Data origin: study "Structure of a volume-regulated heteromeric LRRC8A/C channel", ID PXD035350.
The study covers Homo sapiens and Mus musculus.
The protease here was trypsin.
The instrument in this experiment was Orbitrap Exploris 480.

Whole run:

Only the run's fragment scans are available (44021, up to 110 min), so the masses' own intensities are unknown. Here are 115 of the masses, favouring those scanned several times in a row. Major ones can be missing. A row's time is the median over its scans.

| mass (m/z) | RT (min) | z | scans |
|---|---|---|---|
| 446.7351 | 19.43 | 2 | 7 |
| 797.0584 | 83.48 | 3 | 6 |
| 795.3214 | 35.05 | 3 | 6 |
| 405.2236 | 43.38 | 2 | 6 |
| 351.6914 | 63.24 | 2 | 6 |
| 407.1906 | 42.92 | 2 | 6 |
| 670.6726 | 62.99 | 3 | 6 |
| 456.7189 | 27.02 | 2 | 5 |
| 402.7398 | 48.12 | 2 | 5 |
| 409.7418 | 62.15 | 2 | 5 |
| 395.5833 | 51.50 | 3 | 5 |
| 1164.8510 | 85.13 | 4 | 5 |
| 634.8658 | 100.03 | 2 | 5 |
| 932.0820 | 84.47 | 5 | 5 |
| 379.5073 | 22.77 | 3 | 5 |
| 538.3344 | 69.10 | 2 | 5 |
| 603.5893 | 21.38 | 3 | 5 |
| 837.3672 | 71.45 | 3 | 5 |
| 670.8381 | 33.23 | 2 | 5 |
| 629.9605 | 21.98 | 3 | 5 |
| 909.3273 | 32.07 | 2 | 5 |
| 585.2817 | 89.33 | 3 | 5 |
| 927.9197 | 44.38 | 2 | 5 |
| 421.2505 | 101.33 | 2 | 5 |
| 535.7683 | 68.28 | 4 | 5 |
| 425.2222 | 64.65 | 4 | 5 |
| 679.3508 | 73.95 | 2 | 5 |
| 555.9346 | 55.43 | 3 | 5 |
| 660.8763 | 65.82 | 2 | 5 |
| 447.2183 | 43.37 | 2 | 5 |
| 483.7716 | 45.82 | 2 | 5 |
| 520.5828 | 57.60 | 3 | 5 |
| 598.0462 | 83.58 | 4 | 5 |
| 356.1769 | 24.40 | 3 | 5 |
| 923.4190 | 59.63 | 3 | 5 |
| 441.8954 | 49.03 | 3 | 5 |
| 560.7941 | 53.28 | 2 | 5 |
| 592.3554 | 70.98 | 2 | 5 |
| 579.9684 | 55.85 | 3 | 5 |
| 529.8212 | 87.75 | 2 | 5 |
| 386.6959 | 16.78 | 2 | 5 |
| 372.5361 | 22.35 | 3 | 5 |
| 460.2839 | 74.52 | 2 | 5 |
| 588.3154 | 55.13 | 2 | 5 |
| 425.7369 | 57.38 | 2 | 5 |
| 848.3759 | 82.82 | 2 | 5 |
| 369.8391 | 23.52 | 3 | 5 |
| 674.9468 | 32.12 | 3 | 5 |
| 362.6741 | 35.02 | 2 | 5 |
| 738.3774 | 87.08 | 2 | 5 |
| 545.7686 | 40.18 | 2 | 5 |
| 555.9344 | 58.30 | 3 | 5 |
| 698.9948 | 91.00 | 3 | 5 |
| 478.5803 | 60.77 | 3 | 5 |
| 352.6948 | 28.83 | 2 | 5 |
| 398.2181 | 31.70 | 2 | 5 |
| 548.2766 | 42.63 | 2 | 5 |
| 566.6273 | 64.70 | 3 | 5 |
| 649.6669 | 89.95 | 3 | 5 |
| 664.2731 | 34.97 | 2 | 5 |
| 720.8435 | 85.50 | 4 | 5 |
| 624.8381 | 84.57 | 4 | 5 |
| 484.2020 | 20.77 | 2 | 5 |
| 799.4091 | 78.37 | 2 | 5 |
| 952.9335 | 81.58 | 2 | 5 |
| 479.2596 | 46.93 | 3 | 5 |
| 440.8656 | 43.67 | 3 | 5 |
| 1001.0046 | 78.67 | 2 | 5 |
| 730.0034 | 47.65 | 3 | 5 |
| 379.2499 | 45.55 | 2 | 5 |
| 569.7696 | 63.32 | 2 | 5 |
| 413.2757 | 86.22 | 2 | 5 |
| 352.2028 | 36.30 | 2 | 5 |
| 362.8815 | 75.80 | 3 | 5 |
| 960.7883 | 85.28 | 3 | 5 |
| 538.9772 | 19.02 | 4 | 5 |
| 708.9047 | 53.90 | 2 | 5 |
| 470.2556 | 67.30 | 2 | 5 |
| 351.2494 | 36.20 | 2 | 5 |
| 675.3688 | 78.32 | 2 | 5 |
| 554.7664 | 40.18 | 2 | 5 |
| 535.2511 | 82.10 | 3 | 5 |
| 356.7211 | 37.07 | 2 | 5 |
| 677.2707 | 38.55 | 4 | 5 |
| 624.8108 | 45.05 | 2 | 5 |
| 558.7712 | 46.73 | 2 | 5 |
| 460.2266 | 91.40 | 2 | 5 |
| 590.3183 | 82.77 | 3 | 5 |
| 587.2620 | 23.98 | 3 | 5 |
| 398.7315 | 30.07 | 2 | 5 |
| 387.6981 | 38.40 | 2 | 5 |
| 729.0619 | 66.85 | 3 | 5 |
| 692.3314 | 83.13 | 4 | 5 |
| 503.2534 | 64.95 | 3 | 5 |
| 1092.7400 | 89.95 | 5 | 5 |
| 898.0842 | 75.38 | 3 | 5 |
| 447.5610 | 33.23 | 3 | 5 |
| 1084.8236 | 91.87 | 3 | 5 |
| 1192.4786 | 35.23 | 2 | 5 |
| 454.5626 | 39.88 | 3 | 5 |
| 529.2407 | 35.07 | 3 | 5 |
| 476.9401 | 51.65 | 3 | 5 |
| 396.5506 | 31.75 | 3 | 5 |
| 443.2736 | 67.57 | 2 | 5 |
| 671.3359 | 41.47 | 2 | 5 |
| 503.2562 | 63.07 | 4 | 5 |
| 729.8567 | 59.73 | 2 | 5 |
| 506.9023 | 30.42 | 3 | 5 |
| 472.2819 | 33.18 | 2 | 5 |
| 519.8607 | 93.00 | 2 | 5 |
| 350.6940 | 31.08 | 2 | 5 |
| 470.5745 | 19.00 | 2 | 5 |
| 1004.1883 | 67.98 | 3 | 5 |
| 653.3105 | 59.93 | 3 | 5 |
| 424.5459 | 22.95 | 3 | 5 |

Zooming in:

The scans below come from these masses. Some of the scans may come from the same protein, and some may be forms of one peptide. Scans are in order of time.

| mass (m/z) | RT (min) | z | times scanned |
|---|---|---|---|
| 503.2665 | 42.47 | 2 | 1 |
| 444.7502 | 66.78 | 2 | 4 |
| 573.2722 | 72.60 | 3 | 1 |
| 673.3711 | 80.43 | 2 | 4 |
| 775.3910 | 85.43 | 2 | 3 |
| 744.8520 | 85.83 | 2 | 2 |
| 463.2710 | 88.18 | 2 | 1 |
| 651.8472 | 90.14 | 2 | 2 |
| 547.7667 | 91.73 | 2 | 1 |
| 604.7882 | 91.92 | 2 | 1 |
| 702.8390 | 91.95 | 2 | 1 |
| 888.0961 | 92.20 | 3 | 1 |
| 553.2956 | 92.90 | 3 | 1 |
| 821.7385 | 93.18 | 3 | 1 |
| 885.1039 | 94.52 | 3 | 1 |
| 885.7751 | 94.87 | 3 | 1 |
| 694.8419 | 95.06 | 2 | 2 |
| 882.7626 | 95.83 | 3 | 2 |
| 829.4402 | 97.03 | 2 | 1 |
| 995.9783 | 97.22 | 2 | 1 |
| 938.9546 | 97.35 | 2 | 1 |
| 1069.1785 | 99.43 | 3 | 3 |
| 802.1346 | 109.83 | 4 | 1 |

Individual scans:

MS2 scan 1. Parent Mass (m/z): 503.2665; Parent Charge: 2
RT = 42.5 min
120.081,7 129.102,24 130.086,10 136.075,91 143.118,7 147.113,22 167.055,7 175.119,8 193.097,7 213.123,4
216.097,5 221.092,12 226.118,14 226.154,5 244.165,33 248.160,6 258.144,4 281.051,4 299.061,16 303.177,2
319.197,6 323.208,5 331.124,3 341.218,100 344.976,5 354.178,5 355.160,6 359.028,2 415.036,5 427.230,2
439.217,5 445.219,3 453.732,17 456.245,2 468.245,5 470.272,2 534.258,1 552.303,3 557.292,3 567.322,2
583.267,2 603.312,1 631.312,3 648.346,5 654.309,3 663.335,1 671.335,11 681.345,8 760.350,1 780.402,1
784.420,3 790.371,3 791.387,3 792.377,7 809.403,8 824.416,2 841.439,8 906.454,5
Proposed peptide: VPQELYEK
Probability correct: 0.99
Source protein: Acetyl-CoA carboxylase 1 (ACACA, Q13085)
Fragment assignments:
  129.102 y1-H2O+
  130.086 y1-NH3+
  136.075 Imm-Y
  147.113 y1+
  258.144 y2-H2O+
  355.160 PQE internal
  439.217 y3+
  445.219 y7-NH3++
  453.732 y7++
  468.245 PQEL internal
  534.258 QELY internal
  552.303 y4+
  631.312 PQELY internal
  663.335 y5-H2O+
  681.345 y5+
  760.350 PQELYE internal
  791.387 y6-H2O+
  792.377 y6-NH3+
  809.403 y6+
  906.454 y7+

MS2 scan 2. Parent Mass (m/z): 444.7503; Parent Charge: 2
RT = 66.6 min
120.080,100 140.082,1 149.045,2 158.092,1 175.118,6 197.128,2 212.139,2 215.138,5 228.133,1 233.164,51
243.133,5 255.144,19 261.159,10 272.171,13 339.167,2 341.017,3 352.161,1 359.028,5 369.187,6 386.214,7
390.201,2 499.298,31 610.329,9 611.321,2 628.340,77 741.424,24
Proposed peptide: FLELNPR
Probability correct: 0.99
Source protein: Acetyl-CoA carboxylase 1 (ACACA, Q13085) (or a close relative)
Fragment assignments:
  120.080 Imm-F
  158.092 y1-NH3+
  175.118 y1+
  215.138 LE-CO internal
  228.133 LN internal
  233.164 a2+
  243.133 LE internal
  255.144 y2-NH3+
  261.159 b2+
  272.171 y2+
  369.187 y3-NH3+
  386.214 y3+
  390.201 b3+
  499.298 y4+
  610.329 y5-H2O+
  628.340 y5+
  741.424 y6+

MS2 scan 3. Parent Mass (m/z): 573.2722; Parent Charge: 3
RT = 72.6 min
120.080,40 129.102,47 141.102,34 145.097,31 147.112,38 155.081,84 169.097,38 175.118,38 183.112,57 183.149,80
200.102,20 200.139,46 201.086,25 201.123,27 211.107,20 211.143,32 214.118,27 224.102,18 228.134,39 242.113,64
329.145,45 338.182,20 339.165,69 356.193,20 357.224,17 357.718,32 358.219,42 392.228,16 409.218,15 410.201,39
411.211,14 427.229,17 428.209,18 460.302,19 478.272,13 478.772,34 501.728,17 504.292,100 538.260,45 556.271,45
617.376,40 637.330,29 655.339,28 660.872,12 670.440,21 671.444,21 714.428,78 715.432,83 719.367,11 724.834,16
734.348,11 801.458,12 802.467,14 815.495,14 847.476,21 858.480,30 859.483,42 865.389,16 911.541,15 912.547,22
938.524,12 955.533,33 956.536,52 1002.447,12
Proposed peptide: ATPAVFEHMEQC(+57.02)AVK
Probability correct: 0.90
Source protein: Acetyl-CoA carboxylase 1 (ACACA, Q13085)
Fragment assignments:
  120.080 Imm-F
  129.102 y1-H2O+
  145.097 a2+
  147.112 y1+
  155.081 b2-H2O+
  501.728 y8++
  724.834 y12++
  734.348 y6+
  865.389 y7+
  1002.447 y8+

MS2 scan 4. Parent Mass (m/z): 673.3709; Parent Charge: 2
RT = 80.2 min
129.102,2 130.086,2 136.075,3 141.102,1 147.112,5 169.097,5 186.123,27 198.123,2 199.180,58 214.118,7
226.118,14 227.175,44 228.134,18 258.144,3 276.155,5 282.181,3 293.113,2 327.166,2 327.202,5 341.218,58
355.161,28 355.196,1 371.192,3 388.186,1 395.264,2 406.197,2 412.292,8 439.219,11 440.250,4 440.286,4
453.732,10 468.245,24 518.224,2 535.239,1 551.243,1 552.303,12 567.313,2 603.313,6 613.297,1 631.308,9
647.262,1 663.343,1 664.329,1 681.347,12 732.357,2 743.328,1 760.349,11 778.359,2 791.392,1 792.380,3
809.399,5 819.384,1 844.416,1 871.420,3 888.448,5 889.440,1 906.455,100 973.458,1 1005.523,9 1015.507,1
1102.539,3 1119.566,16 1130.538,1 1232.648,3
Compared with scan 1, this peptide measures about 340.21 Da heavier. Shared peaks include scan 1's y1+, y3+, y4+, y5+, y6+, y7+ and y7++.
Proposed peptide: ILNVPQELYEK
Probability correct: 0.99
Source protein: Acetyl-CoA carboxylase 1 (ACACA, Q13085)
Fragment assignments:
  129.102 y1-H2O+
  130.086 y1-NH3+
  136.075 Imm-Y
  147.112 y1+
  186.123 NV-CO internal
  198.123 PQ-CO internal
  199.180 a2+
  214.118 NV internal
  226.118 PQ internal
  227.175 b2+
  228.134 LN internal
  258.144 y2-H2O+
  276.155 y2+
  293.113 YE internal
  327.202 LNV internal
  341.218 b3+
  355.161 PQE internal
  371.192 QEL internal
  388.186 ELY-H2O internal
  406.197 ELY internal
  412.292 a4+
  439.219 y3+
  440.286 b4+
  453.732 y7++
  468.245 PQEL internal
  535.239 ELYE internal
  552.303 y4+
  631.308 PQELY internal
  681.347 y5+
  760.349 PQELYE internal
  791.392 y6-H2O+
  792.380 y6-NH3+
  809.399 y6+
  888.448 y7-H2O+
  906.455 y7+
  1005.523 y8+
  1102.539 y9-NH3+
  1119.566 y9+
  1232.648 y10+

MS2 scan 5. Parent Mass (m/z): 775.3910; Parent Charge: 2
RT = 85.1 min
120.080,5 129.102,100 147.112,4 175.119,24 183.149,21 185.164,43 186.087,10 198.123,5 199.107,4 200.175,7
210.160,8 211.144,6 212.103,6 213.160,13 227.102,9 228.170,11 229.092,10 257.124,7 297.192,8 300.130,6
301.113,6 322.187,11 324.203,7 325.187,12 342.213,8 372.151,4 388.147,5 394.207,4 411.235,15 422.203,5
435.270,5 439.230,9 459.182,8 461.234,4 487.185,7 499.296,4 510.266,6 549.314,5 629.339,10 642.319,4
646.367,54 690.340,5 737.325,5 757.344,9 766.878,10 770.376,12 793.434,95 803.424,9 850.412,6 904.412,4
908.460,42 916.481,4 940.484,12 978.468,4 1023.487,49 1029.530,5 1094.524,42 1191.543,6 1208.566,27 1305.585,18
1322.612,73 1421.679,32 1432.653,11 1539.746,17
Proposed peptide: KVNNADDFPNLFR
Probability correct: 0.99
Source protein: Acetyl-CoA carboxylase 1 (ACACA, Q13085)
Fragment assignments:
  120.080 Imm-F
  175.119 y1+
  186.087 NA internal
  200.175 a2+
  210.160 b2-H2O+
  211.144 b2-NH3+
  212.103 PN internal
  228.170 b2+
  229.092 NN internal
  300.130 NNA internal
  301.113 NAD internal
  322.187 y2+
  324.203 b3-H2O+
  325.187 b3-NH3+
  342.213 b3+
  435.270 y3+
  439.230 b4-NH3+
  510.266 b5-NH3+
  549.314 y4+
  629.339 y5-NH3+
  642.319 b6+
  646.367 y5+
  757.344 b7+
  766.878 p-NH3++
  793.434 y6+
  904.412 b8+
  908.460 y7+
  1023.487 y8+
  1094.524 y9+
  1191.543 y10-NH3+
  1208.566 y10+
  1305.585 y11-NH3+
  1322.612 y11+
  1421.679 y12+
Likely co-fragmented peptide: LVSDGQALPEMEIHLQTNAEK (3+), giving y1+ 147.112, b2+ 213.160, y4+ 461.234, y6+ 690.340, y7+ 803.424, y8+ 940.484, y13+ 1539.746

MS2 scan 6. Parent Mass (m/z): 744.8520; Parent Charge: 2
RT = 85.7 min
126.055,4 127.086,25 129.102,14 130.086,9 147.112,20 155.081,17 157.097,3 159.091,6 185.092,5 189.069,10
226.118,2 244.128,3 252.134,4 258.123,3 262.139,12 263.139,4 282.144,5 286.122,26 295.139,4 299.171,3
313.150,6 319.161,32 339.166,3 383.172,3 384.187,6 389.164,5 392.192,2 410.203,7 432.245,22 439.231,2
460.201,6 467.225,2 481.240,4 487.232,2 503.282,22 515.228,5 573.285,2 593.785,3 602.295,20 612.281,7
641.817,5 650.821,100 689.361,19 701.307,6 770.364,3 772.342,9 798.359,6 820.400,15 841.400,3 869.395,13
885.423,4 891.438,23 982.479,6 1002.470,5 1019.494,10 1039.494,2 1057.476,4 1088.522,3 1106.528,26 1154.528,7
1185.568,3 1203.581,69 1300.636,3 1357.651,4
Proposed peptide: MGPPSQAMWALGDK
Probability correct: 0.99
Source protein: Acetyl-CoA carboxylase 1 (ACACA, Q13085)
Fragment assignments:
  127.086 GP-CO internal
  129.102 y1-H2O+
  130.086 y1-NH3+
  147.112 y1+
  155.081 GP internal
  157.097 PS-CO internal
  159.091 Imm-W
  185.092 PS internal
  189.069 b2+
  244.128 y2-H2O+
  252.134 GPP internal
  258.123 a3+
  262.139 y2+
  282.144 PPS internal
  286.122 b3+
  295.139 PSQ-H2O internal
  313.150 PSQ internal
  319.161 y3+
  339.166 GPPS internal
  383.172 b4+
  384.187 PSQA internal
  389.164 AMW internal
  410.203 PPSQ internal
  432.245 y4+
  460.201 AMWA internal
  481.240 PPSQA internal
  503.282 y5+
  515.228 PSQAM internal
  593.785 y11-NH3++
  602.295 y11++
  612.281 PPSQAM internal
  641.817 y12-H2O++
  650.821 y12++
  689.361 y6+
  701.307 PSQAMW internal
  820.400 y7+
  891.438 y8+
  1002.470 y9-NH3+
  1019.494 y9+
  1088.522 y10-H2O+
  1106.528 y10+
  1185.568 y11-H2O+
  1203.581 y11+
  1300.636 y12+
  1357.651 y13+

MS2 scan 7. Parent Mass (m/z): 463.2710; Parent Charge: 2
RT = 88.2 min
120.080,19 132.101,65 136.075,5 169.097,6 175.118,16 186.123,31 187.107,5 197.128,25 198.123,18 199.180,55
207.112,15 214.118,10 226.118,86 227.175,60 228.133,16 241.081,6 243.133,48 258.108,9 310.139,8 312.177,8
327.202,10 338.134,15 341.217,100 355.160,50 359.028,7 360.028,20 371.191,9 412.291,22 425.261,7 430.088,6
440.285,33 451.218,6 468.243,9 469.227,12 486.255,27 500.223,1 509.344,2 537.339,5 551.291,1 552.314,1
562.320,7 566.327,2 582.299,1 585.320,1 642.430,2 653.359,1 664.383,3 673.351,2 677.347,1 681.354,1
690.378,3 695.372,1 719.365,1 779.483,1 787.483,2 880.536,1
Compared with scan 4, this peptide measures about 420.20 Da lighter. The peaks in common include that scan's b2+, b3+ and b4+. Shifted by that mass: scan 4's y4+ to 132.101 (y1+ here), y7+ to 486.255 (y4+ here), y8+ to 585.320 (y5+ here).
Proposed peptide: ILNVPQEL
Probability correct: 0.98
Source protein: Acetyl-CoA carboxylase 1 (ACACA, Q13085)
Fragment assignments:
  132.101 y1+
  186.123 NV-CO internal
  197.128 VP internal
  198.123 PQ-CO internal
  199.180 a2+
  214.118 NV internal
  226.118 PQ internal
  227.175 b2+
  228.133 LN internal
  243.133 y2-H2O+
  258.108 QE internal
  327.202 LNV internal
  341.217 b3+
  355.160 PQE internal
  371.191 y3-H2O+
  412.291 a4+
  440.285 b4+
  468.243 y4-H2O+
  469.227 y4-NH3+
  486.255 y4+
  509.344 a5+
  537.339 b5+
  585.320 y5+
  681.354 y6-H2O+

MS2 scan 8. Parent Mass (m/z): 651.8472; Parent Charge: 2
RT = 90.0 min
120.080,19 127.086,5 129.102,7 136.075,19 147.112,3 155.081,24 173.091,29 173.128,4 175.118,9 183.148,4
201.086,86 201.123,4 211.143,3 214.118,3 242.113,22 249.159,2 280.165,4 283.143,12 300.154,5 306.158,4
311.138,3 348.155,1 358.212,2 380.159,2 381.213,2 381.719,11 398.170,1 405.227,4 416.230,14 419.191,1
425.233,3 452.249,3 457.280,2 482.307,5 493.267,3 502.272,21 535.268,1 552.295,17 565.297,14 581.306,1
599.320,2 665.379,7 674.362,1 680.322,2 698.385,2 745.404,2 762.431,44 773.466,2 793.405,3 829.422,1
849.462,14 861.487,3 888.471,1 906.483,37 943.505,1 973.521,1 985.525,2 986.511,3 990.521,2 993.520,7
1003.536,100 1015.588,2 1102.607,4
Proposed peptide: AEVPGSPIFVMR
Probability correct: 0.99
Source protein: Acetyl-CoA carboxylase 1 (ACACA, Q13085)
Fragment assignments:
  120.080 Imm-F
  127.086 PG-CO internal
  155.081 PG internal
  173.091 a2+
  175.118 y1+
  183.148 PI-CO internal
  201.086 b2+
  211.143 PI internal
  242.113 PGS internal
  300.154 b3+
  306.158 y2+
  358.212 PIF internal
  381.719 y6++
  405.227 y3+
  416.230 y7-H2O++
  425.233 y7++
  452.249 PGSPI internal
  457.280 PIFV internal
  493.267 y9-H2O++
  502.272 y9++
  535.268 y4-NH3+
  552.295 y4+
  599.320 PGSPIF internal
  665.379 y5+
  745.404 y6-NH3+
  762.431 y6+
  849.462 y7+
  888.471 y8-H2O+
  906.483 y8+
  985.525 y9-H2O+
  986.511 y9-NH3+
  1003.536 y9+
  1102.607 y10+

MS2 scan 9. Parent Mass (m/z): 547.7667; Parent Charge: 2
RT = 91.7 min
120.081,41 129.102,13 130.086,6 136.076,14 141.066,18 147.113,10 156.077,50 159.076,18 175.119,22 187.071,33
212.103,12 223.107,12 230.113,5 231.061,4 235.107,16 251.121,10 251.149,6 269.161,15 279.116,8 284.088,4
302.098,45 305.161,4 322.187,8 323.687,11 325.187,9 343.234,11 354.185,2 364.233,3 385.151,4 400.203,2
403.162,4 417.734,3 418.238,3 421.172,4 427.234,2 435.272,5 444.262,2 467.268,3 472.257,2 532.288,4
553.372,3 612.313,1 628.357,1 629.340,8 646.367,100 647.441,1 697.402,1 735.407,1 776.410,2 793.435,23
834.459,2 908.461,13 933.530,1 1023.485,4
Against scan 5, this peptide measures about 455.25 Da lighter. The peaks in common include scan 5's y1+, y2+, y3+, y5+, y6+, y7+ and y8+. Moved by the same mass: that scan's b6+ to 187.071 (b2+ here), b7+ to 302.098 (b3+ here).
Proposed peptide: ADDFPNLFR
Probability correct: 0.99
Source protein: Acetyl-CoA carboxylase 1 (ACACA, Q13085)
Fragment assignments:
  120.081 Imm-F
  159.076 a2+
  175.119 y1+
  187.071 b2+
  212.103 PN internal
  231.061 DD internal
  284.088 b3-H2O+
  302.098 b3+
  305.161 y2-NH3+
  322.187 y2+
  323.687 y5++
  325.187 PNL internal
  435.272 y3+
  472.257 FPNL internal
  532.288 y4-NH3+
  629.340 y5-NH3+
  646.367 y5+
  776.410 y6-NH3+
  793.435 y6+
  908.461 y7+
  1023.485 y8+

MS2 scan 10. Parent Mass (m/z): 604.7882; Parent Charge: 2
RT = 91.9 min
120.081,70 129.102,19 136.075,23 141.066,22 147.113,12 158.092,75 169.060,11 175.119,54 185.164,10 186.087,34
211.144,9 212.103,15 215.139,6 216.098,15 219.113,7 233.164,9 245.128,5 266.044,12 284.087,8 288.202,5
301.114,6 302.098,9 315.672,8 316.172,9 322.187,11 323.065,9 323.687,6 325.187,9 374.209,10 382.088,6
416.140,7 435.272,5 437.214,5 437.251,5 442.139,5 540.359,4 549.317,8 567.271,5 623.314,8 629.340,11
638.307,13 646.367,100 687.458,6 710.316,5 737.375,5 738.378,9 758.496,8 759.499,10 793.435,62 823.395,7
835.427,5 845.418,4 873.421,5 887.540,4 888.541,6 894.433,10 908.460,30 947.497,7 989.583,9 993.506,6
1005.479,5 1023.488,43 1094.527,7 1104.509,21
Against scan 9, the neutral mass is about 114.04 Da heavier. The peaks in common include scan 9's y1+, y2+, y3+, y5+, y5++, y6+, y7+ and y8+. Moved by the same mass: scan 9's b2+ to 301.114 (b3+ here), b3+ to 416.140 (b4+ here).
Proposed peptide: NADDFPNLFR
Probability correct: 0.99
Source protein: Acetyl-CoA carboxylase 1 (ACACA, Q13085)
Fragment assignments:
  120.081 Imm-F
  158.092 a2+
  169.060 b2-NH3+
  175.119 y1+
  186.087 b2+
  212.103 PN internal
  245.128 FP internal
  284.087 b3-NH3+
  301.114 b3+
  302.098 ADD internal
  322.187 y2+
  323.687 y5++
  325.187 PNL internal
  416.140 b4+
  435.272 y3+
  549.317 y4+
  629.340 y5-NH3+
  646.367 y5+
  793.435 y6+
  908.460 y7+
  1005.479 y8-H2O+
  1023.488 y8+
  1094.527 y9+

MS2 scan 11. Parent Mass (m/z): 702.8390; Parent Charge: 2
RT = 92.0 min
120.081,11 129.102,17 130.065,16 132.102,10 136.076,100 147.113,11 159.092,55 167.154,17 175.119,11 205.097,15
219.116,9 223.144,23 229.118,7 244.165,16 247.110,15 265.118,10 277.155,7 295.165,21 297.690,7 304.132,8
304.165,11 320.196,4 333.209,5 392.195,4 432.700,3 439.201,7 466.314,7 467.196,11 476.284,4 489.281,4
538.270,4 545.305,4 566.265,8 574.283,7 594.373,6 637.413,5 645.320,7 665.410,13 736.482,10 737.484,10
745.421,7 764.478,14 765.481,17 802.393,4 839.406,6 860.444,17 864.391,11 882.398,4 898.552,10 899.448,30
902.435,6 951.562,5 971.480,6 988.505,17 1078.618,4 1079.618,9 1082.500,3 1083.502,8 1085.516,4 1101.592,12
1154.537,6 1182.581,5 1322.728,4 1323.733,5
Proposed peptide: M(+15.99)VGYVSAGTVEYL
Probability correct: 0.99
Source protein: Acetyl-CoA carboxylase 1 (ACACA, Q13085) (or a close relative)
Fragment assignments:
  132.102 y1+
  136.076 Imm-Y
  219.116 a2+
  247.110 b2+
  277.155 y2-H2O+
  295.165 y2+
  304.132 b3+
  439.201 a4+
  467.196 b4+
  538.270 a5+
  566.265 b5+
  839.406 y8+
  864.391 b9-H2O+
  882.398 b9+

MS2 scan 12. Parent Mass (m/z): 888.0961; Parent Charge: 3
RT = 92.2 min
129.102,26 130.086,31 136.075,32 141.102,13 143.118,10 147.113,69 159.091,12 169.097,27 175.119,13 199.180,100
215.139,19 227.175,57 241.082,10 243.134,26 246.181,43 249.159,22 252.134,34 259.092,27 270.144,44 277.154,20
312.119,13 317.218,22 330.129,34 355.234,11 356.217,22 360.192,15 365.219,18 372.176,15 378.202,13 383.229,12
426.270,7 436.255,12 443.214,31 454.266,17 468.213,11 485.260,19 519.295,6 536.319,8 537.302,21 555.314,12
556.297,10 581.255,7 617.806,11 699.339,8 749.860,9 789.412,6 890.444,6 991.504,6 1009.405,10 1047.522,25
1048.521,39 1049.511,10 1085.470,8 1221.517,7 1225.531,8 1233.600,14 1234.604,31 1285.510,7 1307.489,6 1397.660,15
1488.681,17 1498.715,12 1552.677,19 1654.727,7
Proposed peptide: IIEEAPATIATPAVFEHM(+15.99)EQC(+47.98)AVK
Probability correct: 0.40
Competing matches: anything else 0.60
Source protein: Acetyl-CoA carboxylase 1 (ACACA, Q13085), if the peptide is right
Fragment assignments:
  129.102 y1-H2O+
  130.086 y1-NH3+
  147.113 y1+
  199.180 a2+
  227.175 b2+
  246.181 y2+
  252.134 PAT-H2O internal
  270.144 PAT internal
  312.119 EEA-H2O internal
  317.218 y3+
  330.129 EEA internal
  356.217 b3+
  372.176 IEE internal
  383.229 PATI internal
  443.214 IEEA internal
  454.266 PATIA internal
  468.213 y4+
  485.260 b4+
  555.314 PATIAT internal
  556.297 b5+
  1009.405 y8+
  1221.517 y10-CH4SO+
  1285.510 y10+
  1488.681 y13-CH4SO+
  1552.677 y13+

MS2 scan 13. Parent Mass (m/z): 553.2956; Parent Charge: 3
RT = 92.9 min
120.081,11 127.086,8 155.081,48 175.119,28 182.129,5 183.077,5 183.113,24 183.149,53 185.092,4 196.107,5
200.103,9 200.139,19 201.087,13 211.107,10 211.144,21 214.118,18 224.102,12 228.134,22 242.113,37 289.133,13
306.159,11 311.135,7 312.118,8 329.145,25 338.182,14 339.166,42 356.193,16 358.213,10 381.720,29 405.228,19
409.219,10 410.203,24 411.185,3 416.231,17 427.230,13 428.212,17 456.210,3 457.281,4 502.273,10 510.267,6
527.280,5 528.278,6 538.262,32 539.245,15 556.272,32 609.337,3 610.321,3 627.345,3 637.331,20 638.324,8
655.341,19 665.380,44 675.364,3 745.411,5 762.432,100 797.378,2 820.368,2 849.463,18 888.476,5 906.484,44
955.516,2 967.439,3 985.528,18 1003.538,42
Relative to scan 8, this peptide measures about 355.19 Da heavier. Shared peaks include scan 8's y3+, y5+, y6+, y6++, y7+, y8+, y9+ and y9++. Moved by the same mass: scan 8's b2+ to 556.272 (b5+ here), b3+ to 655.341 (b6+ here).
Proposed peptide: QVQAEVPGSPIFVMR
Probability correct: 0.99
Source protein: Acetyl-CoA carboxylase 1 (ACACA, Q13085)
Fragment assignments:
  120.081 Imm-F
  127.086 PG-CO internal
  155.081 PG internal
  175.119 y1+
  183.077 AE-H2O internal
  183.149 PI-CO internal
  185.092 SP internal
  200.103 QA internal
  200.139 a2+
  201.087 AE internal
  211.107 b2-NH3+
  211.144 PI internal
  224.102 PGS-H2O internal
  228.134 b2+
  242.113 PGS internal
  289.133 y2-NH3+
  306.159 y2+
  311.135 QAE-H2O internal
  329.145 QAE internal
  338.182 b3-H2O+
  339.166 b3-NH3+
  356.193 b3+
  358.213 PIF internal
  381.720 y6++
  405.228 y3+
  409.219 b4-H2O+
  410.203 b4-NH3+
  416.231 y7-H2O++
  427.230 b4+
  428.212 VQAE internal
  457.281 PIFV internal
  502.273 y9++
  528.278 a5+
  538.262 b5-H2O+
  539.245 b5-NH3+
  556.272 b5+
  627.345 a6+
  637.331 b6-H2O+
  655.341 b6+
  665.380 y5+
  745.411 y6-NH3+
  762.432 y6+
  849.463 y7+
  888.476 y8-H2O+
  906.484 y8+
  985.528 y9-H2O+
  1003.538 y9+

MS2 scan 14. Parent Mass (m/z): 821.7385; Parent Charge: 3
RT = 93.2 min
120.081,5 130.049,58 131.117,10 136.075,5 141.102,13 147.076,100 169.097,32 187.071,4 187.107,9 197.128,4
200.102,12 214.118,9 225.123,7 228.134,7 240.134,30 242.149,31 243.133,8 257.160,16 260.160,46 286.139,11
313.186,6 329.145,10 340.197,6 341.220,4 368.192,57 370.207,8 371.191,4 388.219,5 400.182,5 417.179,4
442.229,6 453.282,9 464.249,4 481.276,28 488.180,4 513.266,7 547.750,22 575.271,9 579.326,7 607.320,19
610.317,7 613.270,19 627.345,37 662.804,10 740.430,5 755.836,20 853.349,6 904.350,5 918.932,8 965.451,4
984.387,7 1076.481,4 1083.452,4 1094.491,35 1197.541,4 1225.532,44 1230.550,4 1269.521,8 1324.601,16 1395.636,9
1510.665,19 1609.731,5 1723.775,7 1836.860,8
Proposed peptide: LQVEHPC(+57.02)TEMVADVNLPAAQLQ
Probability correct: 0.99
Source protein: Acetyl-CoA carboxylase 1 (ACACA, Q13085)
Fragment assignments:
  130.049 y1-NH3+
  141.102 PA-CO internal
  147.076 y1+
  169.097 PA internal
  187.071 AD internal
  200.102 AQ internal
  214.118 VN internal
  225.123 b2-NH3+
  228.134 QV internal
  240.134 PAA internal
  242.149 b2+
  243.133 y2-NH3+
  260.160 y2+
  286.139 VAD internal
  313.186 AQL internal
  329.145 DVN internal
  341.220 b3+
  368.192 PAAQ internal
  370.207 y3-H2O+
  371.191 y3-NH3+
  388.219 y3+
  400.182 ADVN internal
  417.179 MVAD internal
  442.229 y4-NH3+
  481.276 PAAQL internal
  488.180 PC(+57.02)TE internal
  513.266 y5-NH3+
  547.750 b9++
  579.326 a5+
  607.320 b5+
  610.317 y6-NH3+
  613.270 b10++
  627.345 y6+
  662.804 b11++
  740.430 y7+
  755.836 b13++
  918.932 b16++
  965.451 b8+
  1076.481 b9-H2O+
  1094.491 b9+
  1197.541 a10+
  1225.532 b10+
  1324.601 b11+
  1395.636 b12+
  1510.665 b13+
  1609.731 b14+
  1723.775 b15+
  1836.860 b16+

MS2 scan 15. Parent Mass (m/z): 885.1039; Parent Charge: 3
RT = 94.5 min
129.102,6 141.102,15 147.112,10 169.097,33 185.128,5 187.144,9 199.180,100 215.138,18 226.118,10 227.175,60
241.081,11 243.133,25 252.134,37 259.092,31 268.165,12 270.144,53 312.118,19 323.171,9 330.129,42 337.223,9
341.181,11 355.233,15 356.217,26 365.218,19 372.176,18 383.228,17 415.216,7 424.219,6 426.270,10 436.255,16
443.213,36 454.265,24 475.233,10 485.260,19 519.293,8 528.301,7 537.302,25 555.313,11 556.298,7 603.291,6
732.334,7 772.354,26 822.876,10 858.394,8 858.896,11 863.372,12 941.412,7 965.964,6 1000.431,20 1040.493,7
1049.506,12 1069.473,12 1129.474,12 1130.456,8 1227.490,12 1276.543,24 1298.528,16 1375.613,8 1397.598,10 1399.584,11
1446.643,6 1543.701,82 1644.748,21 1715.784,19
Proposed peptide: IIEEAPATIATPAVFEHM(+15.99)E(-18.01)QC(+57.02)AVK
Probability correct: 0.85
Competing matches: anything else 0.15
Source protein: Acetyl-CoA carboxylase 1 (ACACA, Q13085)
Fragment assignments:
  129.102 y1-H2O+
  141.102 AP-CO internal
  147.112 y1+
  169.097 AP internal
  185.128 IA internal
  187.144 TI-CO internal
  199.180 a2+
  215.138 TI internal
  227.175 b2+
  241.081 EE-H2O internal
  243.133 IE internal
  252.134 PAT-H2O internal
  259.092 EE internal
  268.165 PAV internal
  270.144 PAT internal
  312.118 EEA-H2O internal
  330.129 EEA internal
  341.181 APAT internal
  356.217 b3+
  372.176 IEE internal
  383.228 PATI internal
  443.213 IEEA internal
  454.265 PATIA internal
  485.260 b4+
  528.301 a5+
  555.313 PATIAT internal
  556.298 b5+
  772.354 y13++
  822.876 y14++
  858.394 y15++
  858.896 y15++ iso1
  863.372 y7+
  1000.431 y8+
  1040.493 y19-H2O++
  1049.506 y19++
  1129.474 y9+
  1276.543 y10+
  1375.613 y11+
  1446.643 y12+
  1543.701 y13+
  1644.748 y14+
  1715.784 y15+

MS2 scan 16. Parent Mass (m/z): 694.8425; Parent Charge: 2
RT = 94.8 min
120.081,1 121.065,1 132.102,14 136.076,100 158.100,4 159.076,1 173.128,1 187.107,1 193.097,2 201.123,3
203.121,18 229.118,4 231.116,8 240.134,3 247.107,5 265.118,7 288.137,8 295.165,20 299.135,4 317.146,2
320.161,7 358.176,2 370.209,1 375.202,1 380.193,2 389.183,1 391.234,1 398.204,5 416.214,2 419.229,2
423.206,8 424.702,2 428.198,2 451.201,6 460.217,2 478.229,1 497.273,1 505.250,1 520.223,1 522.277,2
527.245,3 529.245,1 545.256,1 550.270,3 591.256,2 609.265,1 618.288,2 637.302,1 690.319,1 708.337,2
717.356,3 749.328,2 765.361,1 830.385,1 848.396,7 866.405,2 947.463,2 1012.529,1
Against scan 11, this peptide measures about 15.99 Da lighter. Recurring here: that scan's y1+ and y2+. Shifted by that mass: scan 11's b2+ to 231.116, b3+ to 288.137, b4+ to 451.201, b5+ to 550.270, b9+ to 866.405.
Proposed peptide: MVGYVSAGTVEYL
Probability correct: 0.99
Source protein: Acetyl-CoA carboxylase 1 (ACACA, Q13085) (or a close relative)
Fragment assignments:
  132.102 y1+
  136.076 Imm-Y
  159.076 SA internal
  173.128 TV-CO internal
  187.107 VS internal
  201.123 TV internal
  203.121 a2+
  229.118 VE internal
  231.116 b2+
  288.137 b3+
  295.165 y2+
  317.146 SAGT internal
  320.161 VGY internal
  419.229 VGYV internal
  423.206 a4+
  451.201 b4+
  522.277 a5+
  550.270 b5+
  637.302 b6+
  708.337 b7+
  765.361 b8+
  848.396 b9-H2O+
  866.405 b9+
  947.463 b10-H2O+

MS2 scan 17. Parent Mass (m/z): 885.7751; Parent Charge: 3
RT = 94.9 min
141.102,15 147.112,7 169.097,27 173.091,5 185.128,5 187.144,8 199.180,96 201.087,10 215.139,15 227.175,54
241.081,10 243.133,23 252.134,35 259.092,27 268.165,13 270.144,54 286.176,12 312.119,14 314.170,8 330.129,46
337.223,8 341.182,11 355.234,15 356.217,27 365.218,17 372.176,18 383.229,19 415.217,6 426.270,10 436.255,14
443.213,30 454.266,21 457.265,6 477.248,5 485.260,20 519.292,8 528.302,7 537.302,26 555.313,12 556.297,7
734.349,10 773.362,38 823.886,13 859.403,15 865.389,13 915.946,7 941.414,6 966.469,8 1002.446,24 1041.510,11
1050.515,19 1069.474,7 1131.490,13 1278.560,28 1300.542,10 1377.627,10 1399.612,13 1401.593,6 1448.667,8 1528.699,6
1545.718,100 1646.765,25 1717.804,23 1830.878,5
Against scan 3, the neutral mass is about 937.51 Da heavier. The peaks in common include that scan's y1+, y6+, y7+ and y8+.
Proposed peptide: IIEEAPATIATPAVFEHMEQC(+57.02)AVK
Probability correct: 0.99
Source protein: Acetyl-CoA carboxylase 1 (ACACA, Q13085)
Fragment assignments:
  141.102 AP-CO internal
  147.112 y1+
  169.097 AP internal
  173.091 AT internal
  185.128 IA internal
  187.144 TI-CO internal
  199.180 a2+
  201.087 EA internal
  215.139 TI internal
  227.175 b2+
  241.081 EE-H2O internal
  243.133 IE internal
  252.134 PAT-H2O internal
  259.092 EE internal
  268.165 PAV internal
  270.144 PAT internal
  286.176 ATI internal
  312.119 EEA-H2O internal
  330.129 EEA internal
  341.182 APAT internal
  356.217 b3+
  372.176 IEE internal
  383.229 PATI internal
  443.213 IEEA internal
  454.266 PATIA internal
  457.265 a4+
  477.248 y4+
  485.260 b4+
  528.302 a5+
  555.313 PATIAT internal
  556.297 b5+
  734.349 y6+
  773.362 y13++
  823.886 y14++
  859.403 y15++
  865.389 y7+
  915.946 y16++
  966.469 y17++
  1002.446 y8+
  1041.510 y19-H2O++
  1050.515 y19++
  1131.490 y9+
  1278.560 y10+
  1377.627 y11+
  1448.667 y12+
  1528.699 y13-NH3+
  1545.718 y13+
  1646.765 y14+
  1717.804 y15+
  1830.878 y16+

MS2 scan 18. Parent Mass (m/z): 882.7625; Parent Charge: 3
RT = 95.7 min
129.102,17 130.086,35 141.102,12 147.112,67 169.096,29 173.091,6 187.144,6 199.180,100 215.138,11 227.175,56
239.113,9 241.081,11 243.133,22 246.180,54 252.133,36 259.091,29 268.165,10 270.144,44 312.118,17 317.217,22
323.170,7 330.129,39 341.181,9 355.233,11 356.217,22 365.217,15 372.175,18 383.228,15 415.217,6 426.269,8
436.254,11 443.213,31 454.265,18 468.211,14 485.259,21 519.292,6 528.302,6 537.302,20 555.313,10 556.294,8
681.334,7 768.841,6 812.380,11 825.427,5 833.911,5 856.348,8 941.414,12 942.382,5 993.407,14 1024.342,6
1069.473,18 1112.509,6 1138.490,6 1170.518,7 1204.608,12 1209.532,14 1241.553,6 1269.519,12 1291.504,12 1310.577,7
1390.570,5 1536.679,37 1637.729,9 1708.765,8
Against scan 17, this peptide measures about 9.04 Da lighter. Recurring here: scan 17's b2+, b3+, b4+, b5+ and y1+. Moved by the same mass: scan 17's y4+ to 468.211, y7+ to 856.348, y8+ to 993.407, y10+ to 1269.519, y13+ to 1536.679.
Proposed peptide: IIEEAPATIATPAVFEHMEQC(+47.98)AVK
Probability correct: 0.90
Source protein: Acetyl-CoA carboxylase 1 (ACACA, Q13085)
Fragment assignments:
  129.102 y1-H2O+
  130.086 y1-NH3+
  141.102 AP-CO internal
  147.112 y1+
  169.096 AP internal
  173.091 AT internal
  187.144 TI-CO internal
  199.180 a2+
  215.138 TI internal
  227.175 b2+
  241.081 EE-H2O internal
  243.133 IE internal
  246.180 y2+
  252.133 PAT-H2O internal
  259.091 EE internal
  268.165 PAV internal
  270.144 PAT internal
  312.118 EEA-H2O internal
  317.217 y3+
  330.129 EEA internal
  341.181 APAT internal
  356.217 b3+
  372.175 IEE internal
  383.228 PATI internal
  443.213 IEEA internal
  454.265 PATIA internal
  468.211 y4+
  485.259 b4+
  528.302 a5+
  555.313 PATIAT internal
  556.294 b5+
  681.334 PAVFEH internal
  768.841 y13++
  825.427 b8+
  856.348 y7+
  993.407 y8+
  1269.519 y10+
  1536.679 y13+
  1637.729 y14+
  1708.765 y15+

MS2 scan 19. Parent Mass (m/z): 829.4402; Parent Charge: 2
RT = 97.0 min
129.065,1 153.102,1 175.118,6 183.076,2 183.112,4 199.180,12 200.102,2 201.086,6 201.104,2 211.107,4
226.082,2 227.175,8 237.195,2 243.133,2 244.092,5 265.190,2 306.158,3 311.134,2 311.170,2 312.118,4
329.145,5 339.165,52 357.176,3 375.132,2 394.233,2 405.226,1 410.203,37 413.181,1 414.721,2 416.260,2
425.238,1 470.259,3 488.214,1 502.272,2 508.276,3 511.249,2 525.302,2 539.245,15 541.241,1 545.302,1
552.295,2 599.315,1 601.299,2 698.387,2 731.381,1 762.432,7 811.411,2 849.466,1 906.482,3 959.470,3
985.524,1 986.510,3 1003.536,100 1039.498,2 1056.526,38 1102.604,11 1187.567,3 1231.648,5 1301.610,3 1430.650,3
The same neutral mass as scan 13, in a different charge state, but 4 min later. The peaks in common include that scan's y1+, y2+, y3+, y6+, y7+, y8+, y9+ and y9++.
Proposed peptide: QVQAEVPGSPIFVMR
Probability correct: 0.99
Source protein: Acetyl-CoA carboxylase 1 (ACACA, Q13085)
Fragment assignments:
  175.118 y1+
  183.076 AE-H2O internal
  200.102 QA internal
  201.086 AE internal
  211.107 b2-NH3+
  306.158 y2+
  311.134 QAE-H2O internal
  329.145 QAE internal
  339.165 b3-NH3+
  405.226 y3+
  410.203 b4-NH3+
  425.238 y7++
  502.272 y9++
  539.245 b5-NH3+
  552.295 y4+
  599.315 PGSPIF internal
  762.432 y6+
  849.466 y7+
  906.482 y8+
  985.524 y9-H2O+
  986.510 y9-NH3+
  1003.536 y9+
  1102.604 y10+
  1231.648 y11+
Likely co-fragmented peptide: LLENMPMPWEQIR (2+), giving b2+ 227.175, y3+ 416.260, b4+ 470.259, y4+ 545.302, b5+ 601.299, y5+ 731.381, y7+ 959.470, y8+ 1056.526, y9+ 1187.567, y10+ 1301.610, y11+ 1430.650

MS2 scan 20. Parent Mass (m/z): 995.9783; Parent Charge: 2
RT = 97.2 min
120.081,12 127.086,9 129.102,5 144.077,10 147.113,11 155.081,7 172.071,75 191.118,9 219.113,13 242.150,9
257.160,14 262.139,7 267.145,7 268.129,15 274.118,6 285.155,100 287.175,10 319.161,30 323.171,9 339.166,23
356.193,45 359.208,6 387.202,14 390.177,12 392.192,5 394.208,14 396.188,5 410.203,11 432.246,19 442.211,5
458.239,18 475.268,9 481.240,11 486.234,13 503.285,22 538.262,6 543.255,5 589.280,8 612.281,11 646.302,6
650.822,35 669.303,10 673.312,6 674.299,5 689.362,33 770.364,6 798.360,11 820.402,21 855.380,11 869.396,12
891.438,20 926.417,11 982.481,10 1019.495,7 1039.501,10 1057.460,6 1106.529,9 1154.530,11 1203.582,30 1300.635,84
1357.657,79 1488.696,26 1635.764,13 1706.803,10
Compared with scan 6, this peptide measures about 502.25 Da heavier. The peaks in common include scan 6's y7+, y8+, y9+, y10+, y11+, y12+, y12++ and y13+.
Proposed peptide: NGIAFMGPPSQAMWALGDK
Probability correct: 0.99
Source protein: Acetyl-CoA carboxylase 1 (ACACA, Q13085)
Fragment assignments:
  120.081 Imm-F
  127.086 GP-CO internal
  129.102 y1-H2O+
  144.077 a2+
  147.113 y1+
  155.081 GP internal
  172.071 b2+
  191.118 AF-CO internal
  219.113 AF internal
  242.150 GIA internal
  257.160 a3+
  262.139 y2+
  267.145 b3-H2O+
  268.129 b3-NH3+
  285.155 b3+
  319.161 y3+
  339.166 b4-NH3+
  356.193 b4+
  410.203 PPSQ internal
  432.246 y4+
  481.240 PPSQA internal
  486.234 b5-NH3+
  503.285 y5+
  612.281 PPSQAM internal
  650.822 y12++
  673.312 b7-H2O+
  674.299 b7-NH3+
  689.362 y6+
  770.364 b8-H2O+
  820.402 y7+
  891.438 y8+
  1019.495 y9+
  1106.529 y10+
  1154.530 b12-NH3+
  1203.582 y11+
  1300.635 y12+
  1357.657 y13+
  1635.764 y15+
  1706.803 y16+

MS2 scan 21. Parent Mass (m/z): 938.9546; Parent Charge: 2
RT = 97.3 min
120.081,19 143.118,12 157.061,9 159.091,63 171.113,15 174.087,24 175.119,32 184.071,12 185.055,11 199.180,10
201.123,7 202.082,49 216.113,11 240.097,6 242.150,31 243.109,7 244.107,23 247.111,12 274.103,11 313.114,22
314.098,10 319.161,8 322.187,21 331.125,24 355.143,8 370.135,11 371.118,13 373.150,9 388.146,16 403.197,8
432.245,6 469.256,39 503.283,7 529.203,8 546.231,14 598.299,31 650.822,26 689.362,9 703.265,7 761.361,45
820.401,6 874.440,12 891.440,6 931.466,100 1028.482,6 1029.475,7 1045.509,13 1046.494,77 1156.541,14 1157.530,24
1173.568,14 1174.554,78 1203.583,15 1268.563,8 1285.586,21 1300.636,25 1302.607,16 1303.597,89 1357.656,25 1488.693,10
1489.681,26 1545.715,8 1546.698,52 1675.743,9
Against scan 20, this peptide measures about 114.05 Da lighter. The peaks in common include scan 20's y5+, y6+, y7+, y8+, y11+, y12+, y12++ and y13+. Moved by the same mass: that scan's b3+ to 171.113 (b2+ here), b4+ to 242.150 (b3+ here).
Proposed peptide: GIAFMGPPSQAMWALGDK
Probability correct: 0.99
Source protein: Acetyl-CoA carboxylase 1 (ACACA, Q13085)
Fragment assignments:
  120.081 Imm-F
  143.118 a2+
  159.091 Imm-W
  171.113 b2+
  242.150 b3+
  319.161 y3+
  432.245 y4+
  503.283 y5+
  650.822 y12++
  689.362 y6+
  820.401 y7+
  891.440 y8+
  1203.583 y11+
  1300.636 y12+
  1357.656 y13+
  1488.693 y14+

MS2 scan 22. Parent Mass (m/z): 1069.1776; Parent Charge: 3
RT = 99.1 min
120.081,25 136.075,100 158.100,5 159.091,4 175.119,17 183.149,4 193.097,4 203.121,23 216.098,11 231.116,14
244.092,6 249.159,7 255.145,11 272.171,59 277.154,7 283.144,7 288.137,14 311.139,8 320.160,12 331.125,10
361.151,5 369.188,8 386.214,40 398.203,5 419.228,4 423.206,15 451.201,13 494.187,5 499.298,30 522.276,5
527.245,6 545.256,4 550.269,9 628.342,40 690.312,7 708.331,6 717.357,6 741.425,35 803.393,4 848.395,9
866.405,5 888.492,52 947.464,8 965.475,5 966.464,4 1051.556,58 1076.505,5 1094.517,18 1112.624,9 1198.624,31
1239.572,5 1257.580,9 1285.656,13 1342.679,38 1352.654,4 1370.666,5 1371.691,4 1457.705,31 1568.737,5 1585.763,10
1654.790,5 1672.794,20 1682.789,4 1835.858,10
Relative to scan 16, this peptide measures about 1816.84 Da heavier. Recurring here: scan 16's b2+, b3+, b4+, b5+, b7+ and b9+.
Proposed peptide: MVGYVSAGTVEYLYSQDGSFYFLELNPR
Probability correct: 0.99
Source protein: Acetyl-CoA carboxylase 1 (ACACA, Q13085)
Fragment assignments:
  120.081 Imm-F
  136.075 Imm-Y
  175.119 y1+
  203.121 a2+
  216.098 SQ internal
  231.116 b2+
  244.092 QD internal
  249.159 YL-CO internal
  255.145 y2-NH3+
  272.171 y2+
  277.154 YL internal
  283.144 FY-CO internal
  288.137 b3+
  311.139 FY internal
  320.160 VGY internal
  331.125 SQD internal
  369.188 y3-NH3+
  386.214 y3+
  419.228 VGYV internal
  423.206 a4+
  451.201 b4+
  494.187 YSQD internal
  499.298 y4+
  522.276 a5+
  550.269 b5+
  628.342 y5+
  708.331 b7+
  741.425 y6+
  848.395 b9-H2O+
  866.405 b9+
  888.492 y7+
  947.464 b10-H2O+
  965.475 b10+
  966.464 y16-NH3++
  1051.556 y8+
  1076.505 b11-H2O+
  1094.517 b11+
  1198.624 y9+
  1239.572 b12-H2O+
  1257.580 b12+
  1285.656 y10+
  1342.679 y11+
  1352.654 b13-H2O+
  1370.666 b13+
  1457.705 y12+
  1568.737 y13-NH3+
  1585.763 y13+
  1654.790 y14-H2O+
  1672.794 y14+
  1835.858 y15+

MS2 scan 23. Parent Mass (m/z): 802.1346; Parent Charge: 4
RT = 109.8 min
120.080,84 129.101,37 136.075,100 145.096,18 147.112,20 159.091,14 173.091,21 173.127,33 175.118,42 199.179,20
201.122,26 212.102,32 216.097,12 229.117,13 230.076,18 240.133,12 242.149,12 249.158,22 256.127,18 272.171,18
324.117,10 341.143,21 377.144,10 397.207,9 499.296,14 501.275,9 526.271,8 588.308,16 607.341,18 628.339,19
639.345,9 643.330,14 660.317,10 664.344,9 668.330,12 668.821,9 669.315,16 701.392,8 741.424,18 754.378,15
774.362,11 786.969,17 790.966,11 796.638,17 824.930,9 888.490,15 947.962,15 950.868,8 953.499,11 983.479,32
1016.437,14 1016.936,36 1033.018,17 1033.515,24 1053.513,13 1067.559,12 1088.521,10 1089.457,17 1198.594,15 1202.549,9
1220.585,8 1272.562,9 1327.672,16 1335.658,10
Same neutral mass as scan 22, at another charge, but 11 min later. Recurring here: scan 22's y1+, y2+, y4+, y5+, y6+ and y7+.
Proposed peptide: MVGYVSAGTVEYLYSQDGSFYFLELNPR
Probability correct: 0.90
Source protein: Acetyl-CoA carboxylase 1 (ACACA, Q13085)
Fragment assignments:
  120.080 Imm-F
  136.075 Imm-Y
  175.118 y1+
  216.097 SAG internal
  272.171 y2+
  499.296 y4+
  628.339 y5+
  643.330 y10++
  741.424 y6+
  888.490 y7+

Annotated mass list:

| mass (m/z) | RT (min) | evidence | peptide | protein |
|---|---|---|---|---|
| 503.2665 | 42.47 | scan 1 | VPQELYEK | ACACA |
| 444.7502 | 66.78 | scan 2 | FLELNPR | ACACA (or a close relative) |
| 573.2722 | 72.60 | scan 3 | ATPAVFEHMEQC(+57.02)AVK | ACACA |
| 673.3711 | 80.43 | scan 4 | ILNVPQELYEK | ACACA |
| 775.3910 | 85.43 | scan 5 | KVNNADDFPNLFR | ACACA |
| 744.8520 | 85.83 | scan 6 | MGPPSQAMWALGDK | ACACA |
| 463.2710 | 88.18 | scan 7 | ILNVPQEL | ACACA |
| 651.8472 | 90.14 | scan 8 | AEVPGSPIFVMR | ACACA |
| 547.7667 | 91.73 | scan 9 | ADDFPNLFR | ACACA |
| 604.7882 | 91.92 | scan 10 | NADDFPNLFR | ACACA |
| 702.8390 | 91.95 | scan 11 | M(+15.99)VGYVSAGTVEYL | ACACA (or a close relative) |
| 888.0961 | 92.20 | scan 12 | IIEEAPATIATPAVFEHM(+15.99)EQC(+47.98)AVK (only a guess) | ACACA, if the peptide is right |
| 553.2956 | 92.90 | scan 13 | QVQAEVPGSPIFVMR | ACACA |
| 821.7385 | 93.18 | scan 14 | LQVEHPC(+57.02)TEMVADVNLPAAQLQ | ACACA |
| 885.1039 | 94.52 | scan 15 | IIEEAPATIATPAVFEHM(+15.99)E(-18.01)QC(+57.02)AVK | ACACA |
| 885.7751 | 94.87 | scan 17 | IIEEAPATIATPAVFEHMEQC(+57.02)AVK | ACACA |
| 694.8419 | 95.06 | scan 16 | MVGYVSAGTVEYL | ACACA (or a close relative) |
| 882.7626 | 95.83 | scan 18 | IIEEAPATIATPAVFEHMEQC(+47.98)AVK | ACACA |
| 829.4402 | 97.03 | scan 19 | QVQAEVPGSPIFVMR | ACACA |
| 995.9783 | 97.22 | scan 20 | NGIAFMGPPSQAMWALGDK | ACACA |
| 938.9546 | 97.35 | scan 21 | GIAFMGPPSQAMWALGDK | ACACA |
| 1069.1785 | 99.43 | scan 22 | MVGYVSAGTVEYLYSQDGSFYFLELNPR | ACACA |
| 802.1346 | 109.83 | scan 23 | MVGYVSAGTVEYLYSQDGSFYFLELNPR | ACACA |

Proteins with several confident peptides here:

- Scans 1, 2, 3, 4, 5, 6, 7, 8, 9, 10, 11, 13, 14, 15, 16, 17, 18, 19, 20, 21, 22 and 23: 17 peptides of Acetyl-CoA carboxylase 1 (ACACA, Q13085). These scans cover residues 225-243, 278-288, 323-350, 387-410 and 414-463 of its 2346 residues. 2 of the peptides could also come from a close relative. Scan 12 may belong here too.